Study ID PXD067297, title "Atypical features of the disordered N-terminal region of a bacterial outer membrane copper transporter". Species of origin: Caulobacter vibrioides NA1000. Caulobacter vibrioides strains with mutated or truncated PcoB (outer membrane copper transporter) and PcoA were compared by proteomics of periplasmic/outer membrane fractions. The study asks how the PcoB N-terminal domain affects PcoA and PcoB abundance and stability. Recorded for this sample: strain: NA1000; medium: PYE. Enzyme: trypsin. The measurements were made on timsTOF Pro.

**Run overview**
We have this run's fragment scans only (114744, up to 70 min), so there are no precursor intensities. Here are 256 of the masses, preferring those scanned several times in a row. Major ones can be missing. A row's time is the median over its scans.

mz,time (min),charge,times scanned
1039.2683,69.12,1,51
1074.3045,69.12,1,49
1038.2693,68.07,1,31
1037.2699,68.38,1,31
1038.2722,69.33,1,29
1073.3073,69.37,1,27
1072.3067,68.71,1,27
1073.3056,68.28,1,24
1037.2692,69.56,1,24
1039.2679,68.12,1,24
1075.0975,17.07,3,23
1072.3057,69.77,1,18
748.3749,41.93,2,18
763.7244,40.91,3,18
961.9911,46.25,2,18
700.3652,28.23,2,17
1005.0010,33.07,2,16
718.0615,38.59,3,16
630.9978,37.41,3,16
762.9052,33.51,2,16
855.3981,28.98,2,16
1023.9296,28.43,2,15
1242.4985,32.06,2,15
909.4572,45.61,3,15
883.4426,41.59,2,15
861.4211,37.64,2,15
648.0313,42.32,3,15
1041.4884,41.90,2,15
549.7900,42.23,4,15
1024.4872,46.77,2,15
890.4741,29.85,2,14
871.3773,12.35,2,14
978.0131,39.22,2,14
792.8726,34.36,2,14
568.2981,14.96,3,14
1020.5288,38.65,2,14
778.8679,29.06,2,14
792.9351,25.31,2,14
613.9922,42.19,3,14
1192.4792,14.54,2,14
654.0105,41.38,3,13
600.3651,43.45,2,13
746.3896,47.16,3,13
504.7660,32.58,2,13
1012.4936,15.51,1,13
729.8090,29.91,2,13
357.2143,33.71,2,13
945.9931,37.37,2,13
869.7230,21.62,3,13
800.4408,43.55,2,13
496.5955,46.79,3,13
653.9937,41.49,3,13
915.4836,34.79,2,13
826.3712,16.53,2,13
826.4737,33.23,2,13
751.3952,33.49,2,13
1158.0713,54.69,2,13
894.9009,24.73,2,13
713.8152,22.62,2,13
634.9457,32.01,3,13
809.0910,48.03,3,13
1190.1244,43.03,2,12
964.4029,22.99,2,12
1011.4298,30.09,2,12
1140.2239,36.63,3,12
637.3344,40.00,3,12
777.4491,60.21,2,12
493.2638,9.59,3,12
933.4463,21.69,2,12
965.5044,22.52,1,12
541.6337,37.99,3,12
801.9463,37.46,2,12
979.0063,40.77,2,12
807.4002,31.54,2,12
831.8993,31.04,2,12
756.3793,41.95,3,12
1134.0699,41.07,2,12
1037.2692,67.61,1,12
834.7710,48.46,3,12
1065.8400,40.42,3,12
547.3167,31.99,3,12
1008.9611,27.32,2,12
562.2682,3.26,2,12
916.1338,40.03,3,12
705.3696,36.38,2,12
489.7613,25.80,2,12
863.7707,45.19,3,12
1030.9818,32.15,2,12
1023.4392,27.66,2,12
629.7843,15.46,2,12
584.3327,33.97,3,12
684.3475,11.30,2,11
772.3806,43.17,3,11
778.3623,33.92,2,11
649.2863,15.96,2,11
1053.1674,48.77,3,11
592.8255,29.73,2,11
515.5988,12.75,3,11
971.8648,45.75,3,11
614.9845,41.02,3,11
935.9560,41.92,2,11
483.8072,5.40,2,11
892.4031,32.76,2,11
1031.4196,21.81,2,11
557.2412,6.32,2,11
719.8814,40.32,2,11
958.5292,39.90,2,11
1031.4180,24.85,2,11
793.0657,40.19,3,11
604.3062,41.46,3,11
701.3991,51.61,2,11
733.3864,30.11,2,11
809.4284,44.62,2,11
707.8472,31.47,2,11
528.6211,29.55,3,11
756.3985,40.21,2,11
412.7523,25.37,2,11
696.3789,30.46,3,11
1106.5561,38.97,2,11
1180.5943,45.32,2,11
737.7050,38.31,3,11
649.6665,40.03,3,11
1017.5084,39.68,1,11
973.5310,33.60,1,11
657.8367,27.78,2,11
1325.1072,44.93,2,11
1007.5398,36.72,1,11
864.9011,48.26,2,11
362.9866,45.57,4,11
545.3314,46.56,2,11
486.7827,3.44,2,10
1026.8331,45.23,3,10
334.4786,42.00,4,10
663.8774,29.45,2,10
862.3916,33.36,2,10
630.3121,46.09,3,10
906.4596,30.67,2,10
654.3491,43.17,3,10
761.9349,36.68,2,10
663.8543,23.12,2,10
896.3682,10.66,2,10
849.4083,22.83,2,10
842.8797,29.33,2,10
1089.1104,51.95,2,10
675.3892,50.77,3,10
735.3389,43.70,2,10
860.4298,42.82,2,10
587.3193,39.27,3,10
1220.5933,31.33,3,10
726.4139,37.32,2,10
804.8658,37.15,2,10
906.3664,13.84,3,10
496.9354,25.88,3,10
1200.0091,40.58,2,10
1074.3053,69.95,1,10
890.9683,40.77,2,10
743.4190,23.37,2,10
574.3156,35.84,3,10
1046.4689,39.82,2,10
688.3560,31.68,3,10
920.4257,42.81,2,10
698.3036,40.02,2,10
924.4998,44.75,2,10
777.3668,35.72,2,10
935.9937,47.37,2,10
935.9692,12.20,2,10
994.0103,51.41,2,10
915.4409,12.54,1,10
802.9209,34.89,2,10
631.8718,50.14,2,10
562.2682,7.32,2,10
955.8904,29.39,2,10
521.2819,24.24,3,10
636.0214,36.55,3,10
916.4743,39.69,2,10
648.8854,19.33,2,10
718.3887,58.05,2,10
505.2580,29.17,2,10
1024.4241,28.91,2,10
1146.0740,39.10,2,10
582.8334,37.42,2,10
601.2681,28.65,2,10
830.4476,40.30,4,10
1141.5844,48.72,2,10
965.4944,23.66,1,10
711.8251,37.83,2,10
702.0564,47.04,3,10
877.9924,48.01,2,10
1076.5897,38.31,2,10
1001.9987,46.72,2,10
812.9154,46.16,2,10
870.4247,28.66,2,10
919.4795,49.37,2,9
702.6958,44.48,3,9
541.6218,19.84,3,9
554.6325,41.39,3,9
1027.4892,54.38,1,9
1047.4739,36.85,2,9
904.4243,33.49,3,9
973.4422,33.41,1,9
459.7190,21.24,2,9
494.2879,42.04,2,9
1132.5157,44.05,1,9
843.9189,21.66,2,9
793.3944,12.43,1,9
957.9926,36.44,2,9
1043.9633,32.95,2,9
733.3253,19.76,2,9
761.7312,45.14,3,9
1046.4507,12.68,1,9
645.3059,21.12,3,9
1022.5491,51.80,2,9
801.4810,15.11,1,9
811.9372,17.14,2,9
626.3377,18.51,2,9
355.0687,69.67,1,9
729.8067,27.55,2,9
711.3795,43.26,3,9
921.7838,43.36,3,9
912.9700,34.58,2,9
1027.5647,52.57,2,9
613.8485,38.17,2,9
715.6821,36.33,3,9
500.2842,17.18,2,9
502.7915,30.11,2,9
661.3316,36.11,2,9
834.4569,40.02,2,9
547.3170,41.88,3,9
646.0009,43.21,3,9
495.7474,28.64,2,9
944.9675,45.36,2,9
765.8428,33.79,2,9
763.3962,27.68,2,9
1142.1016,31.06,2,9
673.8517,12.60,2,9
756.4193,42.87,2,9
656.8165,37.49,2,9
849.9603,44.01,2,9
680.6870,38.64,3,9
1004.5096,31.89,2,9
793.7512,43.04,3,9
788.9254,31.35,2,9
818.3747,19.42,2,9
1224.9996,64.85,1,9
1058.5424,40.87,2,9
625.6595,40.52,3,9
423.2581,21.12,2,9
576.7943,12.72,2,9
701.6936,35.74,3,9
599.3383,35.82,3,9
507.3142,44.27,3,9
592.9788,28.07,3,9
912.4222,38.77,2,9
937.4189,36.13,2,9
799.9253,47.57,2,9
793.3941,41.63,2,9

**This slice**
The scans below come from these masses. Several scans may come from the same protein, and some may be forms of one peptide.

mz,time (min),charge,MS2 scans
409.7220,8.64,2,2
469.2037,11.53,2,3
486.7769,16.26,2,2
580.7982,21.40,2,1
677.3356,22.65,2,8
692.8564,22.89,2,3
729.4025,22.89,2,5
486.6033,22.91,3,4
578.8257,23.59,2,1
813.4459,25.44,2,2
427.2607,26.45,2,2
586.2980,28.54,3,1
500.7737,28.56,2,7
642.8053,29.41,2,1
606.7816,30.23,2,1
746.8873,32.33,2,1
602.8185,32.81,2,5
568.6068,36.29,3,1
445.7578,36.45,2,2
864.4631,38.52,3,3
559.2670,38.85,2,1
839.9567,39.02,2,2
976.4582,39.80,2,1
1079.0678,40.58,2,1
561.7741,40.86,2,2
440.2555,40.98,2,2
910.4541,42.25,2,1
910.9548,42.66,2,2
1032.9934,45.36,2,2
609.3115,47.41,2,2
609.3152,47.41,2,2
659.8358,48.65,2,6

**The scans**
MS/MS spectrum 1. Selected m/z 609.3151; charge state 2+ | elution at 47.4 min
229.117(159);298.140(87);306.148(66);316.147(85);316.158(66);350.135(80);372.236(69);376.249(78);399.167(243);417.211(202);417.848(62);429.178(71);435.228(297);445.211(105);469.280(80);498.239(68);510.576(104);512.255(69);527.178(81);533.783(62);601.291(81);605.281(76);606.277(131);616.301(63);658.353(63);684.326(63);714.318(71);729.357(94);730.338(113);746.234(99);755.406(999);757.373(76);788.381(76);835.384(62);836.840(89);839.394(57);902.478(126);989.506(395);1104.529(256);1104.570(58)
First choice: LDSFPDWLPK (99%)
From: Protein translocase subunit SecD (secD, A0A0H3C9Q4)
Fragment assignments: 658.35 -> y5, 755.41 -> y6, 902.48 -> y7, 989.51 -> y8, 1104.53 -> y9, 229.12 -> b2, 316.15 -> b3, 298.14 -> b3-H2O, 445.21 -> b4-H2O, 350.14 -> int(DSF), 399.17 -> int(PDW)

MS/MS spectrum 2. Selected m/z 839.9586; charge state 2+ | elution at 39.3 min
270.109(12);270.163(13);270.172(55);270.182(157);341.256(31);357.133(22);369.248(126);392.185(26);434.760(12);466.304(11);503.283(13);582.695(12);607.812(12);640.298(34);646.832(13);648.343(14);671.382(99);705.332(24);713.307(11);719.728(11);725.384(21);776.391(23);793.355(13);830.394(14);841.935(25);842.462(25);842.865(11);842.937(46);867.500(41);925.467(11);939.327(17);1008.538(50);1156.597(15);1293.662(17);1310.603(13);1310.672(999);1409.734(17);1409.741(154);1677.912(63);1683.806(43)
First choice: GVIVPGN[Deamidated]SSPVPALSAGR (85%); alternatively none of these (15%)
From: NADH-quinone oxidoreductase subunit B (nuoB, B8GWV5)
Fragment assignments: 671.38 -> y7, 867.50 -> y9, 1156.60 -> y12, 1310.67 -> y14, 1409.74 -> y15, 270.18 -> b3, 369.25 -> b4, 466.30 -> b5, 725.38 -> b8, 1008.54 -> b11, 646.83 -> y14-H2O(2+), 341.26 -> a4, 270.11 -> int(PGN[Deamidated])

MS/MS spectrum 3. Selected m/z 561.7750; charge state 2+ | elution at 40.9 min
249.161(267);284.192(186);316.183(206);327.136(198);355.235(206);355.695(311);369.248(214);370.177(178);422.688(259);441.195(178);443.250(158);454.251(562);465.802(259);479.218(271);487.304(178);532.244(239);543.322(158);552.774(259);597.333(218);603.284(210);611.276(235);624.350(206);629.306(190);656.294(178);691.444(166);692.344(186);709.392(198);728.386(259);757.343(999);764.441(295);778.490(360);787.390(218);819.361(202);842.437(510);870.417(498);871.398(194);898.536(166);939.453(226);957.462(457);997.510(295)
First choice: DDQRLELSF (98%)
From: Protein translocase subunit SecD (secD, A0A0H3C9Q4)
Fragment assignments: 764.44 -> y6, 757.34 -> b6, 870.42 -> b7, 957.46 -> b8, 611.28 -> b5-NH3, 370.18 -> b6-H2O(2+), 939.45 -> b8-H2O, 842.44 -> a7, 552.77 -> precursor-H2O(2+), 443.25 -> int(LELS)

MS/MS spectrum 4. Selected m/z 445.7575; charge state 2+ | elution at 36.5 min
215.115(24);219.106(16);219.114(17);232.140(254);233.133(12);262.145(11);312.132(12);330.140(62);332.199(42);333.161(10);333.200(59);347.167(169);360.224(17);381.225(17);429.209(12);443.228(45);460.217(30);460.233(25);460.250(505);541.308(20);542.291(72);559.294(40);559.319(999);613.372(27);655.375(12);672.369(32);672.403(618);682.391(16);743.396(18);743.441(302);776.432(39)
First choice: FAIVLDGR (99%)
From: Protein translocase subunit SecD (secD, A0A0H3C9Q4)
Fragment assignments: 232.14 -> y2, 347.17 -> y3, 460.25 -> y4, 559.32 -> y5, 672.40 -> y6, 743.44 -> y7, 219.11 -> b2, 332.20 -> b3, 215.12 -> y2-NH3, 330.14 -> y3-NH3, 443.23 -> y4-NH3, 541.31 -> y5-H2O, 542.29 -> y5-NH3, 655.38 -> y6-NH3

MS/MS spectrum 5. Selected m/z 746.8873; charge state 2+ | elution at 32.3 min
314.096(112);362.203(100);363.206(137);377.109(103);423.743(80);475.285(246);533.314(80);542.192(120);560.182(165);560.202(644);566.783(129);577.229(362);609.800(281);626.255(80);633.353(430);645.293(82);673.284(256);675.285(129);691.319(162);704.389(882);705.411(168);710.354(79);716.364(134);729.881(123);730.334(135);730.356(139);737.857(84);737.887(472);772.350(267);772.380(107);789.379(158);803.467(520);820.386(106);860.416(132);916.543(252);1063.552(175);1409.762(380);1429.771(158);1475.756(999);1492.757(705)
First choice: QSDVM[Oxidation]IVAGTLTNK (90%)
From: NADH-quinone oxidoreductase subunit B (nuoB, B8GWV5)
Fragment assignments: 362.20 -> y3, 475.29 -> y4, 633.35 -> y6, 704.39 -> y7, 803.47 -> y8, 916.54 -> y9, 577.23 -> b5, 789.38 -> b7, 860.42 -> b8, 314.10 -> b3-NH3, 560.20 -> b5-NH3, 673.28 -> b6-NH3, 772.35 -> b7-NH3, 737.89 -> precursor-H2O(2+), 1492.76 -> precursor

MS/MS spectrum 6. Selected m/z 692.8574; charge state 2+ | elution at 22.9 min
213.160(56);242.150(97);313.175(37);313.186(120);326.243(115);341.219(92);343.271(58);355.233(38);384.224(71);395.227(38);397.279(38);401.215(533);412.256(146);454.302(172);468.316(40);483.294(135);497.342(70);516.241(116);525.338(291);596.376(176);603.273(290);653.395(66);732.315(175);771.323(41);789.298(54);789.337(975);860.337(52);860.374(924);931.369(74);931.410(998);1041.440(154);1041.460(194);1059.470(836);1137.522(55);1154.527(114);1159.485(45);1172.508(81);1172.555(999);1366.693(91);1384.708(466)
First choice: IVIQAAGESDPER (99%)
From: Protein translocase subunit SecD (secD, A0A0H3C9Q4)
Fragment assignments: 401.22 -> y3, 516.24 -> y4, 603.27 -> y5, 732.32 -> y6, 789.34 -> y7, 860.37 -> y8, 931.41 -> y9, 1059.47 -> y10, 1172.56 -> y11, 213.16 -> b2, 326.24 -> b3, 454.30 -> b4, 525.34 -> b5, 596.38 -> b6, 653.40 -> b7, 771.32 -> y7-H2O, 1041.46 -> y10-H2O, 497.34 -> a5, 1384.71 -> precursor, 242.15 -> int(IQ), 313.19 -> int(IQA), 341.22 -> int(VIQ), 384.22 -> int(IQAA), 412.26 -> int(VIQA)

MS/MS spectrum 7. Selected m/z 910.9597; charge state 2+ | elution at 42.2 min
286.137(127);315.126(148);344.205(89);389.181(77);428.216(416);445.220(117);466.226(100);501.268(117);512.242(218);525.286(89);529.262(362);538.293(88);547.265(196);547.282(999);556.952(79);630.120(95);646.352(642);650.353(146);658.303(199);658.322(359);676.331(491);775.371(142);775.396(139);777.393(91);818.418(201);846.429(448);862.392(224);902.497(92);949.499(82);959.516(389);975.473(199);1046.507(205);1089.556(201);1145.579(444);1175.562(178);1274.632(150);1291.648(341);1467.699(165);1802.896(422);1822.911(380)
First choice: GEQITFGELAEVN[Deamidated]GTVR (80%); alternatively GEQITFGELAEVNGTVR[Deamidated] (5%); alternatively none of these (15%)
These differ only in where the modification sits.
From: Protein translocase subunit SecD (secD, A0A0H3C9Q4)
Fragment assignments for the leading candidate: 547.28 -> y5, 646.35 -> y6, 775.40 -> y7, 846.43 -> y8, 959.52 -> y9, 1145.58 -> y11, 315.13 -> b3, 428.22 -> b4, 529.26 -> b5, 676.33 -> b6, 862.39 -> b8, 975.47 -> b9, 1046.51 -> b10, 1175.56 -> b11, 1274.63 -> b12, 512.24 -> b5-NH3, 658.32 -> b6-H2O, 501.27 -> a5

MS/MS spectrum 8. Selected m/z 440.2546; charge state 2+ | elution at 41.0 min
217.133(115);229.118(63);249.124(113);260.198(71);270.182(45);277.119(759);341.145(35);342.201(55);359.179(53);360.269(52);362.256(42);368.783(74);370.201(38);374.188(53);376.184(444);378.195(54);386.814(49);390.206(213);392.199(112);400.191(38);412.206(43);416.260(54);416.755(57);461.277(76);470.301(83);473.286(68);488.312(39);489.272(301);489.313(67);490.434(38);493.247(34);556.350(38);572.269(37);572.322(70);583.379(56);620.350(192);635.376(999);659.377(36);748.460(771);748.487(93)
First choice: MLFEVIK (95%)
From: NADH-dependent flavin oxidoreductase (CCNA_03179, A0A0H3CAY7)
Fragment assignments: 260.20 -> y2, 488.31 -> y4, 635.38 -> y5, 748.46 -> y6, 392.20 -> b3, 470.30 -> y4-H2O, 374.19 -> b3-H2O, 217.13 -> a2, 342.20 -> int(EVI), 376.18 -> int(FEV), 390.21 -> int(LFE), 489.27 -> int(LFEV)

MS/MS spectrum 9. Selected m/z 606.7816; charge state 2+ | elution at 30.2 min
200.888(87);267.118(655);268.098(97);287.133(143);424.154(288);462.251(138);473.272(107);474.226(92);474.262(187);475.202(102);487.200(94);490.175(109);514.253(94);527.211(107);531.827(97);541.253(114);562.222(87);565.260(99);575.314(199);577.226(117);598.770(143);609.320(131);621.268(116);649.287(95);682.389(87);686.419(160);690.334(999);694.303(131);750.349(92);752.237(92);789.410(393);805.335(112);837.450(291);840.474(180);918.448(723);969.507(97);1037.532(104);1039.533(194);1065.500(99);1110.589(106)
First choice: MYEVDTDALR (99%)
From: Protein translocase subunit SecD (secD, A0A0H3C9Q4)
Fragment assignments: 474.26 -> y4, 575.31 -> y5, 690.33 -> y6, 789.41 -> y7, 918.45 -> y8, 541.25 -> y9(2+), 424.15 -> b3, 267.12 -> a2

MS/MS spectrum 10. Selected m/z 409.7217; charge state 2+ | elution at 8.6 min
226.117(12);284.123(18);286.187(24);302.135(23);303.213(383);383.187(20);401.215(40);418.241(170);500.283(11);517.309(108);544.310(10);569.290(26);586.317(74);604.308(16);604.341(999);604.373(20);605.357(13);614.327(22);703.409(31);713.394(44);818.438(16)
First choice: DVSVDKR (99%)
From: Protein translocase subunit SecD (secD, A0A0H3C9Q4)
Fragment assignments: 303.21 -> y2, 418.24 -> y3, 517.31 -> y4, 604.34 -> y5, 703.41 -> y6, 302.14 -> b3, 286.19 -> y2-NH3, 500.28 -> y4-NH3, 284.12 -> b3-H2O, 818.44 -> precursor

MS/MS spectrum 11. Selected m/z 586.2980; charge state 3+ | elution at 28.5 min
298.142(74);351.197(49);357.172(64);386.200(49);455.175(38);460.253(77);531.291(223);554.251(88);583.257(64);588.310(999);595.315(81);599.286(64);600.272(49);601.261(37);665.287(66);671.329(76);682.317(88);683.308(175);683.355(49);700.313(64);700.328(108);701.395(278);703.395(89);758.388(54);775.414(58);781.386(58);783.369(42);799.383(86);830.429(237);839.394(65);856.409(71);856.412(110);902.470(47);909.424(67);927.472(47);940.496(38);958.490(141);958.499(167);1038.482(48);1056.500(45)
First choice: VEQQNTVGAELGADAVR (99%)
From: Protein translocase subunit SecD (secD, A0A0H3C9Q4)
Fragment assignments: 460.25 -> y4, 531.29 -> y5, 588.31 -> y6, 701.40 -> y7, 351.20 -> y7(2+), 830.43 -> y8, 958.50 -> y10, 357.17 -> b3, 599.29 -> b5, 700.33 -> b6, 799.38 -> b7, 856.41 -> b8, 1056.50 -> b10, 940.50 -> y10-H2O, 682.32 -> b6-H2O, 683.31 -> b6-NH3, 781.39 -> b7-H2O, 839.39 -> b8-NH3, 1038.48 -> b10-H2O

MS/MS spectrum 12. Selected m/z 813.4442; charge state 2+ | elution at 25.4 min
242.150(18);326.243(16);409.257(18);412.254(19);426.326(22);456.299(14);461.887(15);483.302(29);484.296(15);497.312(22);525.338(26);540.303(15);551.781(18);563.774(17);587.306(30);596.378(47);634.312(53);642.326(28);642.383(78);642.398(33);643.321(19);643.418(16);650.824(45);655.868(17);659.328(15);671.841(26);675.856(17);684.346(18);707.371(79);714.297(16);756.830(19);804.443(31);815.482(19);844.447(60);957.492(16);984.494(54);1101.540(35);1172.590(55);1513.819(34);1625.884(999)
Against scan 6, this peptide measures about 241.17 Da heavier. Shared peaks include that scan's b3, b5 and b6. Moved by the same mass: that scan's y3 to 642.40 (y5 here), y5 to 844.45 (y7 here), y8 to 1101.54 (y10 here), y9 to 1172.59 (y11 here).
First choice: IVIQAAGESDPERLK (99%)
From: Protein translocase subunit SecD (secD, A0A0H3C9Q4)
Fragment assignments: 642.40 -> y5, 844.45 -> y7, 1101.54 -> y10, 1172.59 -> y11, 650.82 -> y12(2+), 707.37 -> y13(2+), 326.24 -> b3, 525.34 -> b5, 596.38 -> b6, 984.49 -> b10, 642.33 -> y12-NH3(2+), 804.44 -> precursor-H2O(2+), 1625.88 -> precursor, 412.25 -> int(VIQA)

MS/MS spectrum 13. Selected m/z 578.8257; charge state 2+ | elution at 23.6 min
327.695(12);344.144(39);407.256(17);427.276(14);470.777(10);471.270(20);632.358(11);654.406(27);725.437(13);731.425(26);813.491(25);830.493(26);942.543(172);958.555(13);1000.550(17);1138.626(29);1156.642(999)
First choice: VDEAANLLRR (60%); alternatively none of these (40%)
From: Protein translocase subunit SecD (secD, A0A0H3C9Q4), if the peptide is right
Fragment assignments: 813.49 -> y7, 407.26 -> y7(2+), 942.54 -> y8, 344.14 -> b3, 427.28 -> y3-NH3, 654.41 -> y5-NH3, 725.44 -> y6-NH3, 1156.64 -> precursor
Likely co-fragmented peptide: VVQVVEDLKK/2 at m/z 578.85, with 632.36 -> y5, 731.43 -> y6, 830.49 -> y7, 958.56 -> y8

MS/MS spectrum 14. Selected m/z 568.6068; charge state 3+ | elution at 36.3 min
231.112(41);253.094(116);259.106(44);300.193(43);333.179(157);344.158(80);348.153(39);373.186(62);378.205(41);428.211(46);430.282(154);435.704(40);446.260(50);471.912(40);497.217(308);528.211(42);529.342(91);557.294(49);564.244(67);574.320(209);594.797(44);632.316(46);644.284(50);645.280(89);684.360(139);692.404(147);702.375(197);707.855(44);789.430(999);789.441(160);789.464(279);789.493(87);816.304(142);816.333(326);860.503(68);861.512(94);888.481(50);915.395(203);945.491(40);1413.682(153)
First choice: HDPFFDGVSQQLADK (99%)
From: NADH-quinone oxidoreductase subunit B (nuoB, B8GWV5)
Fragment assignments: 333.18 -> y3, 446.26 -> y4, 574.32 -> y5, 702.38 -> y6, 888.48 -> y8, 945.49 -> y9, 253.09 -> b2, 497.22 -> b4, 644.28 -> b5, 816.33 -> b7, 915.40 -> b8, 557.29 -> y5-NH3, 684.36 -> y6-H2O, 344.16 -> int(SQQ), 564.24 -> int(PFFDG)

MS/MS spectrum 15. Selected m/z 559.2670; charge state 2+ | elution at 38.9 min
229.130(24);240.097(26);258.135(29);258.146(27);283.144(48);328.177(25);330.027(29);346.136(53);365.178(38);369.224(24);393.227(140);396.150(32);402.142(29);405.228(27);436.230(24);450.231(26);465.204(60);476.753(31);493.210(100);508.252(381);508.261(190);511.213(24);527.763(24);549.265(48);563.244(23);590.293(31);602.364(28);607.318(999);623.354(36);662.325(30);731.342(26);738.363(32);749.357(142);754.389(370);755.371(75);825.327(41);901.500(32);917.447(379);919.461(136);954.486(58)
First choice: EAYFVDFAR (99%)
From: NADH-dependent flavin oxidoreductase (CCNA_03179, A0A0H3CAY7)
Fragment assignments: 393.23 -> y3, 508.25 -> y4, 607.32 -> y5, 754.39 -> y6, 917.45 -> y7, 511.21 -> b4, 229.13 -> y2-NH3, 590.29 -> y5-NH3, 450.23 -> y7-H2O(2+), 346.14 -> b3-H2O, 493.21 -> b4-H2O

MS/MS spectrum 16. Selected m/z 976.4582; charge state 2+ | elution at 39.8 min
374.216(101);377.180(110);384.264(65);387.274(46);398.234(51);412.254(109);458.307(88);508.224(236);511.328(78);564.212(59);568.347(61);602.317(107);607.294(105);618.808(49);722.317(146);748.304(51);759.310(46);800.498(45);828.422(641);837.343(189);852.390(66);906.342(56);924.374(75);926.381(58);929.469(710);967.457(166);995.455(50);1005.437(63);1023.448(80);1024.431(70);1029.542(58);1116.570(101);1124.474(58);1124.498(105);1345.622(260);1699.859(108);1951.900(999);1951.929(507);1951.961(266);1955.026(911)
First choice: TFQMVDDSVTPEDIAAGR (99%)
From: Protein translocase subunit SecD (secD, A0A0H3C9Q4)
Fragment assignments: 374.22 -> y4, 602.32 -> y6, 828.42 -> y8, 929.47 -> y9, 1345.62 -> y13, 852.39 -> y16(2+), 377.18 -> b3, 508.22 -> b4, 607.29 -> b5, 722.32 -> b6, 837.34 -> b7, 924.37 -> b8, 1023.45 -> b9, 1124.50 -> b10, 1005.44 -> b9-H2O, 995.46 -> a9, 967.46 -> precursor-H2O(2+), 1951.90 -> precursor

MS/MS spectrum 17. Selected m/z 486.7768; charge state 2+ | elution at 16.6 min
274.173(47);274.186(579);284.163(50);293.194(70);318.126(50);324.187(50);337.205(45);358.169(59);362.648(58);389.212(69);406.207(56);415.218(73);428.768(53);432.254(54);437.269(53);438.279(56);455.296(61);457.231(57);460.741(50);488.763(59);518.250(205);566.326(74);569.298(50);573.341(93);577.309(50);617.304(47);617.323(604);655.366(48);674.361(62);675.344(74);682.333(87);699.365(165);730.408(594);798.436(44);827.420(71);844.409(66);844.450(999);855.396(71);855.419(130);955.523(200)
First choice: KNLVEDVR (99%)
From: Protein translocase subunit SecD (secD, A0A0H3C9Q4)
Fragment assignments: 274.19 -> y2, 389.21 -> y3, 518.25 -> y4, 617.32 -> y5, 730.41 -> y6, 844.45 -> y7, 455.30 -> b4, 699.37 -> b6, 798.44 -> b7, 827.42 -> y7-NH3, 566.33 -> b5-H2O, 284.16 -> b5-NH3(2+), 682.33 -> b6-NH3, 457.23 -> int(LVED)

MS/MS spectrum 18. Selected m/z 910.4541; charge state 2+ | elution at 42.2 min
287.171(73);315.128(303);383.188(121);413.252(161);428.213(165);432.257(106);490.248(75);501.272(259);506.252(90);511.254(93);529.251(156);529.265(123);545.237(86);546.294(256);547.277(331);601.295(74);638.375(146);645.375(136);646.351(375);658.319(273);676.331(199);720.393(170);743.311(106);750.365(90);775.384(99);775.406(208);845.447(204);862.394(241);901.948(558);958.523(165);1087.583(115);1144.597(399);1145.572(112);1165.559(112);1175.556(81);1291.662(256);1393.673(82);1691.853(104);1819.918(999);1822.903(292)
First choice: GEQITFGELAEVNGTVR (90%)
From: Protein translocase subunit SecD (secD, A0A0H3C9Q4)
Fragment assignments: 432.26 -> y4, 546.29 -> y5, 645.38 -> y6, 845.45 -> y8, 958.52 -> y9, 1087.58 -> y10, 1144.60 -> y11, 1291.66 -> y12, 315.13 -> b3, 428.21 -> b4, 529.27 -> b5, 676.33 -> b6, 862.39 -> b8, 1175.56 -> b11, 511.25 -> b5-H2O, 658.32 -> b6-H2O, 901.95 -> precursor-NH3(2+), 1819.92 -> precursor

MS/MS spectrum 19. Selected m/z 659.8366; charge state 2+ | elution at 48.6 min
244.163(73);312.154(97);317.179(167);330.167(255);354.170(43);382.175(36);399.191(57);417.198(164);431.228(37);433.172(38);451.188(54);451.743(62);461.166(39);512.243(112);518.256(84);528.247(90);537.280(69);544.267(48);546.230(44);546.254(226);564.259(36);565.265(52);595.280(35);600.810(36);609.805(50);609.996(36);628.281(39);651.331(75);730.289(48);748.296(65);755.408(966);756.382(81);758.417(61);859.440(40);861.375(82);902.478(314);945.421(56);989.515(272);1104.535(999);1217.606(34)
Relative to scan 1, this peptide measures about 101.04 Da heavier. Shared peaks include scan 1's y6, y7, y8 and y9. Moved by the same mass: scan 1's b2 to 330.17 (b3 here), b3 to 417.20 (b4 here).
First choice: TLDSFPDWLPK (99%)
From: Protein translocase subunit SecD (secD, A0A0H3C9Q4)
Fragment assignments: 244.16 -> y2, 755.41 -> y6, 902.48 -> y7, 451.74 -> y7(2+), 989.52 -> y8, 1104.54 -> y9, 1217.61 -> y10, 330.17 -> b3, 417.20 -> b4, 564.26 -> b5, 312.15 -> b3-H2O, 399.19 -> b4-H2O, 546.25 -> b5-H2O, 651.33 -> precursor-NH3(2+), 546.23 -> int(FPDW)

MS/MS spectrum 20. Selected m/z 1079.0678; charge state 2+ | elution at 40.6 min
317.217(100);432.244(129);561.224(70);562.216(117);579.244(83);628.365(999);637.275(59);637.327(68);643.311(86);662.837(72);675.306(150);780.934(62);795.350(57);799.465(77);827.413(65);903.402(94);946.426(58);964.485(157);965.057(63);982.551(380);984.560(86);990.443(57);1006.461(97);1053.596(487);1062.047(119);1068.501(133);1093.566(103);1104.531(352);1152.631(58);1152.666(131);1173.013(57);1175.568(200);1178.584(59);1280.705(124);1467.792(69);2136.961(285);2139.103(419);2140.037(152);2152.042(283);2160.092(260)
First choice: QTYADLGQGAVAPSAVPVDLGK (90%)
From: NADH-dependent flavin oxidoreductase (CCNA_03179, A0A0H3CAY7)
Fragment assignments: 317.22 -> y3, 432.24 -> y4, 628.37 -> y6, 982.55 -> y10, 1053.60 -> y11, 1152.67 -> y12, 1280.71 -> y14, 579.24 -> b5, 1104.53 -> b11, 1175.57 -> b12, 780.93 -> y17-H2O(2+), 561.22 -> b5-H2O, 562.22 -> b5-NH3, 675.31 -> b6-NH3

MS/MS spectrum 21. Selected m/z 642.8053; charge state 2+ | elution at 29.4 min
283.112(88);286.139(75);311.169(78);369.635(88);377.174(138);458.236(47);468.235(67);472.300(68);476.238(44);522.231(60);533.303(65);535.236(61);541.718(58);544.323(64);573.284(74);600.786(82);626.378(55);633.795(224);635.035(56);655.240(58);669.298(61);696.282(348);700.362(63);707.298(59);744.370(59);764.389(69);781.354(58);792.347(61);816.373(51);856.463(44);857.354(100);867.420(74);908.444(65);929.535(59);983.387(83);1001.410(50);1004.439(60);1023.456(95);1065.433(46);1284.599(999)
First choice: ALVSGDELVDSR with an aluminium ion in place of three protons (+23.958 Da) (unlocalised) (90%)
From: Protein translocase subunit SecD (secD, A0A0H3C9Q4)
Fragment assignments: 377.17 -> y3, 476.24 -> y4, 857.35 -> y7, 1001.41 -> y9, 696.28 -> b7, 908.44 -> b9, 1023.46 -> b10, 458.24 -> y4-H2O, 700.36 -> y6-H2O, 983.39 -> y9-H2O, 633.80 -> precursor-H2O(2+), 1284.60 -> precursor

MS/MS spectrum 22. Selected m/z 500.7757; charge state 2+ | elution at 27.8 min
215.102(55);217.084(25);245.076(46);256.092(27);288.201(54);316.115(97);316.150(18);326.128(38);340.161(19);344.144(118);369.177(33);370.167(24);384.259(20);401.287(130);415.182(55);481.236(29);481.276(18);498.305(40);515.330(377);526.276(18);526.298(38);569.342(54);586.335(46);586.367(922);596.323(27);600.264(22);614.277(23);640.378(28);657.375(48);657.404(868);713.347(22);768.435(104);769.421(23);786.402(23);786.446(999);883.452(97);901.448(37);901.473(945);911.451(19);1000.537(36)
First choice: VDEAANLLR (99%)
From: Protein translocase subunit SecD (secD, A0A0H3C9Q4)
Fragment assignments: 288.20 -> y2, 401.29 -> y3, 515.33 -> y4, 586.37 -> y5, 657.40 -> y6, 786.45 -> y7, 901.47 -> y8, 215.10 -> b2, 344.14 -> b3, 415.18 -> b4, 600.26 -> b6, 713.35 -> b7, 384.26 -> y3-NH3, 498.31 -> y4-NH3, 569.34 -> y5-NH3, 640.38 -> y6-NH3, 768.44 -> y7-H2O, 769.42 -> y7-NH3, 316.15 -> a3, 1000.54 -> precursor, 217.08 -> int(DE-CO), 245.08 -> int(DE), 316.12 -> int(DEA)

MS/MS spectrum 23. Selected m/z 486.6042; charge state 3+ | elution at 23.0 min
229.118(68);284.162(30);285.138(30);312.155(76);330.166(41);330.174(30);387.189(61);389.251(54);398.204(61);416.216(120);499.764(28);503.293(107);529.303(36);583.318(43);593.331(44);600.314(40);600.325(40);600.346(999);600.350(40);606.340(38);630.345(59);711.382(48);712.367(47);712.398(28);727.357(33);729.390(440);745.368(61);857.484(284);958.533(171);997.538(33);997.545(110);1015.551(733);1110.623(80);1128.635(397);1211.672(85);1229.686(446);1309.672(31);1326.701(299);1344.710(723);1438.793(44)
First choice: IDTLGTKEPNITR (99%)
From: Protein translocase subunit SecD (secD, A0A0H3C9Q4)
Fragment assignments: 389.25 -> y3, 503.29 -> y4, 600.35 -> y5, 729.39 -> y6, 857.48 -> y7, 958.53 -> y8, 1015.55 -> y9, 1128.64 -> y10, 1229.69 -> y11, 1344.71 -> y12, 229.12 -> b2, 330.17 -> b3, 711.38 -> y6-H2O, 712.37 -> y6-NH3, 997.55 -> y9-H2O, 499.76 -> y9-NH3(2+), 1110.62 -> y10-H2O, 1211.67 -> y11-H2O, 606.34 -> y11-H2O(2+), 1326.70 -> y12-H2O, 312.16 -> b3-H2O, 387.19 -> int(DTLG), 416.22 -> int(GTKE)

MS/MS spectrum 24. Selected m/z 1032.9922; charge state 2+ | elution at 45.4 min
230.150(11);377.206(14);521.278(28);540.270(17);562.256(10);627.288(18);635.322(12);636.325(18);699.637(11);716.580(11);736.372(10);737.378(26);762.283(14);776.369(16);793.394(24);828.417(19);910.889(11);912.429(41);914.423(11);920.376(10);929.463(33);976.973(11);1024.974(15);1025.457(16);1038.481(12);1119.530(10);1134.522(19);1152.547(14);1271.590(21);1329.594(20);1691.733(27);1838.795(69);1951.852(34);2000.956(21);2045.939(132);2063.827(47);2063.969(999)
First choice: ILFM[Oxidation]NTGPDFPTSSYETK with an M+1 precursor (90%)
From: TonB-dependent outer membrane receptor ChvT (chvT, A0A0H3CCA6)
Fragment assignments: 377.21 -> y3, 540.27 -> y4, 627.29 -> y5, 912.43 -> y8, 1271.59 -> y11, 521.28 -> b4, 635.32 -> b5, 736.37 -> b6, 793.39 -> b7, 1152.55 -> b10, 230.15 -> y2-H2O, 910.89 -> y16-NH3(2+), 776.37 -> b7-NH3, 1134.52 -> b10-H2O, 2063.97 -> precursor, 636.33 -> b5 13C, 737.38 -> b6 13C

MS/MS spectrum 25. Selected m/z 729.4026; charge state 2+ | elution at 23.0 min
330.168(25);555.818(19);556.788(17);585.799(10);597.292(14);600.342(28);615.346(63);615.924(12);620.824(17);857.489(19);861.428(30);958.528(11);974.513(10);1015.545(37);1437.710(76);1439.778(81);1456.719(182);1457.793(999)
Same neutral mass as scan 23, in a different charge state and at about the same time. Recurring here: that scan's b3, y5, y7, y8 and y9.
First choice: IDTLGTKEPNITR (90%)
From: Protein translocase subunit SecD (secD, A0A0H3C9Q4)
Fragment assignments: 600.34 -> y5, 857.49 -> y7, 958.53 -> y8, 1015.55 -> y9, 615.35 -> y11(2+), 330.17 -> b3, 555.82 -> y10-H2O(2+), 1457.79 -> precursor

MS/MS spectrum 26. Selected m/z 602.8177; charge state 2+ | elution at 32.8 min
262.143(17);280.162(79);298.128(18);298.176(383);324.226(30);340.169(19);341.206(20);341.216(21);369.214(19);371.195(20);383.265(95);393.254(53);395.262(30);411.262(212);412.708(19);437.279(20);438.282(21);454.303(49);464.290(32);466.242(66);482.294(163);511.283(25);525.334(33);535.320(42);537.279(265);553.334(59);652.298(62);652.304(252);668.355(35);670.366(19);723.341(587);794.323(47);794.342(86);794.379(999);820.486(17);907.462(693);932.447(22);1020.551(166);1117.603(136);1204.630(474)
First choice: SPILAADAGFSR (99%)
From: Protein translocase subunit SecD (secD, A0A0H3C9Q4)
Fragment assignments: 466.24 -> y4, 537.28 -> y5, 652.30 -> y6, 723.34 -> y7, 794.38 -> y8, 907.46 -> y9, 1020.55 -> y10, 1117.60 -> y11, 298.18 -> b3, 411.26 -> b4, 482.29 -> b5, 553.33 -> b6, 668.36 -> b7, 280.16 -> b3-H2O, 393.25 -> b4-H2O, 464.29 -> b5-H2O, 535.32 -> b6-H2O, 383.27 -> a4, 454.30 -> a5, 1204.63 -> precursor, 324.23 -> int(PIL), 371.20 -> int(LAAD), 395.26 -> int(PILA)

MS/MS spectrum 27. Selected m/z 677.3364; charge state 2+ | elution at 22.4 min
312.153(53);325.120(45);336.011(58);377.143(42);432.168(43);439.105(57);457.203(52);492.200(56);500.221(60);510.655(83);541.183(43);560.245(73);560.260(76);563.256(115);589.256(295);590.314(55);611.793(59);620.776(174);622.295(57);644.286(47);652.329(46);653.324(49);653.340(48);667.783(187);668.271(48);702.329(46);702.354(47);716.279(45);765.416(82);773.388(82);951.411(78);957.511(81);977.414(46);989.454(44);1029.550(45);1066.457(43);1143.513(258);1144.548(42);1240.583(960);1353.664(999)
First choice: IPPGSEALPSDDR (99%)
From: Protein translocase subunit SecD (secD, A0A0H3C9Q4)
Fragment assignments: 492.20 -> y4, 589.26 -> y5, 702.35 -> y6, 773.39 -> y7, 989.45 -> y9, 1143.51 -> y11, 1240.58 -> y12, 652.33 -> b7, 765.42 -> b8, 563.26 -> y11-H2O(2+), 611.79 -> y12-H2O(2+), 1353.66 -> precursor

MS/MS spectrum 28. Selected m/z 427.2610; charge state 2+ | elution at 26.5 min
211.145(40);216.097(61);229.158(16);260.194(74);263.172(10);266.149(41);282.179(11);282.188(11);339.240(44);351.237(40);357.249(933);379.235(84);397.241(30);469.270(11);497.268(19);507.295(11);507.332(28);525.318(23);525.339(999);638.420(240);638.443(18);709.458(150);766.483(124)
First choice: SGALPAPLK (99%)
From: Protein translocase subunit SecD (secD, A0A0H3C9Q4)
Fragment assignments: 260.19 -> y2, 357.25 -> y3, 525.34 -> y5, 263.17 -> y5(2+), 638.42 -> y6, 709.46 -> y7, 766.48 -> y8, 216.10 -> b3, 497.27 -> b6, 339.24 -> y3-H2O, 211.15 -> int(LP), 266.15 -> int(PAP), 282.18 -> int(ALP), 379.24 -> int(LPAP)

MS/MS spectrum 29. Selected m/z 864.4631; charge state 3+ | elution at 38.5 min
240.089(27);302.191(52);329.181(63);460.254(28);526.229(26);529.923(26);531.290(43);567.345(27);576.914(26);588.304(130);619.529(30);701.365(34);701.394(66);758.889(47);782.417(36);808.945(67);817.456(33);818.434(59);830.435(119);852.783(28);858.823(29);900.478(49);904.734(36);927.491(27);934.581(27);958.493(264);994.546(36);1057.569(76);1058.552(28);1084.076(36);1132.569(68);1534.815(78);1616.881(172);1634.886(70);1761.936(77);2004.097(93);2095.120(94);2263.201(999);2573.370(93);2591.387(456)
Relative to scan 11, this peptide measures about 834.50 Da heavier. The peaks in common include scan 11's y4, y5, y6, y7, y8 and y10. Moved by the same mass: scan 11's b6 to 1534.82 (b15 here).
First choice: SGALPAPLKVEQQNTVGAELGADAVR (90%)
From: Protein translocase subunit SecD (secD, A0A0H3C9Q4)
Fragment assignments: 460.25 -> y4, 531.29 -> y5, 588.30 -> y6, 701.39 -> y7, 830.44 -> y8, 958.49 -> y10, 1057.57 -> y11, 2095.12 -> y20, 2263.20 -> y22, 329.18 -> b4, 934.58 -> b10, 1534.82 -> b15, 817.46 -> b16(2+), 1761.94 -> b18, 2004.10 -> b20, 1616.88 -> b16-NH3, 808.95 -> b16-NH3(2+), 2591.39 -> precursor

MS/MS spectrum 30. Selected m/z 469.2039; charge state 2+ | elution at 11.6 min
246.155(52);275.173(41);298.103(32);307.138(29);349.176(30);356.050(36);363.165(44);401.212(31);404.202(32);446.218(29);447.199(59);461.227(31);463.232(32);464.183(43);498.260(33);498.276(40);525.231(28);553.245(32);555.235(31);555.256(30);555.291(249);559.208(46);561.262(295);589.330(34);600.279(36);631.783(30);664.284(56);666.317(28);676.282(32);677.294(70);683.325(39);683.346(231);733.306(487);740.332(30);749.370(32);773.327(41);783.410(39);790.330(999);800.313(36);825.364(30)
First choice: GGFDAEDAR (90%)
From: NADH-dependent flavin oxidoreductase (CCNA_03179, A0A0H3CAY7)
Fragment assignments: 246.16 -> y2, 561.26 -> y5, 676.28 -> y6, 559.21 -> b6-H2O

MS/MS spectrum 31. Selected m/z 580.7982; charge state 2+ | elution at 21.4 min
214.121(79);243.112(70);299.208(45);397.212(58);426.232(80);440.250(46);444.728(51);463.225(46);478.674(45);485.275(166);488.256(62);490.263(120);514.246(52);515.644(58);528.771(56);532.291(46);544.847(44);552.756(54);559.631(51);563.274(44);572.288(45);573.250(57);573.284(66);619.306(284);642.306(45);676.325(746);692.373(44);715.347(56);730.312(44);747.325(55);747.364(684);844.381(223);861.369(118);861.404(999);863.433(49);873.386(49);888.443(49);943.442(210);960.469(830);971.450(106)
First choice: AKVDAIGESDR (90%)
From: Methyltransferase (B7Z12_21700, A0A258CQN4)
Fragment assignments: 676.33 -> y6, 747.36 -> y7, 299.21 -> b3, 485.28 -> b5, 844.38 -> y8-H2O, 943.44 -> y9-H2O, 397.21 -> b4-NH3, 572.29 -> precursor-NH3(2+)

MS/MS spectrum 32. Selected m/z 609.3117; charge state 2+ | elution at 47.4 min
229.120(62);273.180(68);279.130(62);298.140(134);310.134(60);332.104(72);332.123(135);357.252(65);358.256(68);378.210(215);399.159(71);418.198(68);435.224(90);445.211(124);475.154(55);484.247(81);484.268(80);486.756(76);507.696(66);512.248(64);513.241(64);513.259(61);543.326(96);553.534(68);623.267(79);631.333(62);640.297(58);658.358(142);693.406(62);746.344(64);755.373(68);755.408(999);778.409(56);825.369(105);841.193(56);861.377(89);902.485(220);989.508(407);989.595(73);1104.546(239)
The same precursor as scan 1 and at about the same time. The peaks in common include scan 1's b2, y5, y6, y7, y8 and y9.
First choice: LDSFPDWLPK (99%)
From: Protein translocase subunit SecD (secD, A0A0H3C9Q4)
Fragment assignments: 357.25 -> y3, 543.33 -> y4, 658.36 -> y5, 755.41 -> y6, 378.21 -> y6(2+), 902.49 -> y7, 989.51 -> y8, 1104.55 -> y9, 229.12 -> b2, 861.38 -> b7, 298.14 -> b3-H2O, 445.21 -> b4-H2O

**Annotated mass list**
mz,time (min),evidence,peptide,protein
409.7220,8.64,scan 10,DVSVDKR,secD
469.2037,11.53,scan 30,GGFDAEDAR,NADH-dependent flavin oxidoreductase (A0A0H3CAY7)
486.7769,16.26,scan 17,KNLVEDVR,secD
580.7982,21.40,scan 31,AKVDAIGESDR,Methyltransferase (A0A258CQN4)
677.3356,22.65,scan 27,IPPGSEALPSDDR,secD
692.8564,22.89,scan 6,IVIQAAGESDPER,secD
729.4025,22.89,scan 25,IDTLGTKEPNITR,secD
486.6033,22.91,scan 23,IDTLGTKEPNITR,secD
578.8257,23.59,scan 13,VDEAANLLRR (uncertain),"secD, if the peptide is right"
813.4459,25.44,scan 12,IVIQAAGESDPERLK,secD
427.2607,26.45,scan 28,SGALPAPLK,secD
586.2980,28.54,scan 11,VEQQNTVGAELGADAVR,secD
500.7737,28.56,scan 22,VDEAANLLR,secD
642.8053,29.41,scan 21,ALVSGDELVDSR + an aluminium ion in place of three protons (+23.958 Da) (site open),secD
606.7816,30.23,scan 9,MYEVDTDALR,secD
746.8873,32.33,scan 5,QSDVM[Oxidation]IVAGTLTNK,nuoB
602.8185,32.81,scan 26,SPILAADAGFSR,secD
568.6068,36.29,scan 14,HDPFFDGVSQQLADK,nuoB
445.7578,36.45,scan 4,FAIVLDGR,secD
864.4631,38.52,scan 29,SGALPAPLKVEQQNTVGAELGADAVR,secD
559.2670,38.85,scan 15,EAYFVDFAR,NADH-dependent flavin oxidoreductase (A0A0H3CAY7)
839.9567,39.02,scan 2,GVIVPGN[Deamidated]SSPVPALSAGR,nuoB
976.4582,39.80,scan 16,TFQMVDDSVTPEDIAAGR,secD
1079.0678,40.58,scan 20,QTYADLGQGAVAPSAVPVDLGK,NADH-dependent flavin oxidoreductase (A0A0H3CAY7)
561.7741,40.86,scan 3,DDQRLELSF,secD
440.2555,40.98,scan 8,MLFEVIK,NADH-dependent flavin oxidoreductase (A0A0H3CAY7)
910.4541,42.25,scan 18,GEQITFGELAEVNGTVR,secD
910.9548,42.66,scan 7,GEQITFGELAEVN[Deamidated]GTVR (site uncertain),secD
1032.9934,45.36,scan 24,ILFM[Oxidation]NTGPDFPTSSYETK with an M+1 precursor,chvT
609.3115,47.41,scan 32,LDSFPDWLPK,secD
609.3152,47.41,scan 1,LDSFPDWLPK,secD
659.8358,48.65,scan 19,TLDSFPDWLPK,secD

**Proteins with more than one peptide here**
- Scans 1, 3, 4, 6, 7, 9, 10, 11, 12, 16, 17, 18, 19, 21, 22, 23, 25, 26, 27, 28, 29 and 32: 19 peptides of Protein translocase subunit SecD (secD, A0A0H3C9Q4). These scans cover residues 32-42, 58-67, 72-79, 84-100, 109-117, 132-147, 171-183, 189-203, 213-243, 254-265, 300-307, 343-368 and 454-465 of its 532 residues. Scan 13 may belong here too.
- Scans 2, 5 and 14: 3 peptides of NADH-quinone oxidoreductase subunit B (nuoB, B8GWV5). These scans cover residues 9-26, 37-51 and 107-120 of its 200 residues.
- Scans 8, 15, 20 and 30: 4 peptides of NADH-dependent flavin oxidoreductase (CCNA_03179, A0A0H3CAY7). These scans cover residues 113-134, 207-213, 237-245 and 289-297 of its 425 residues.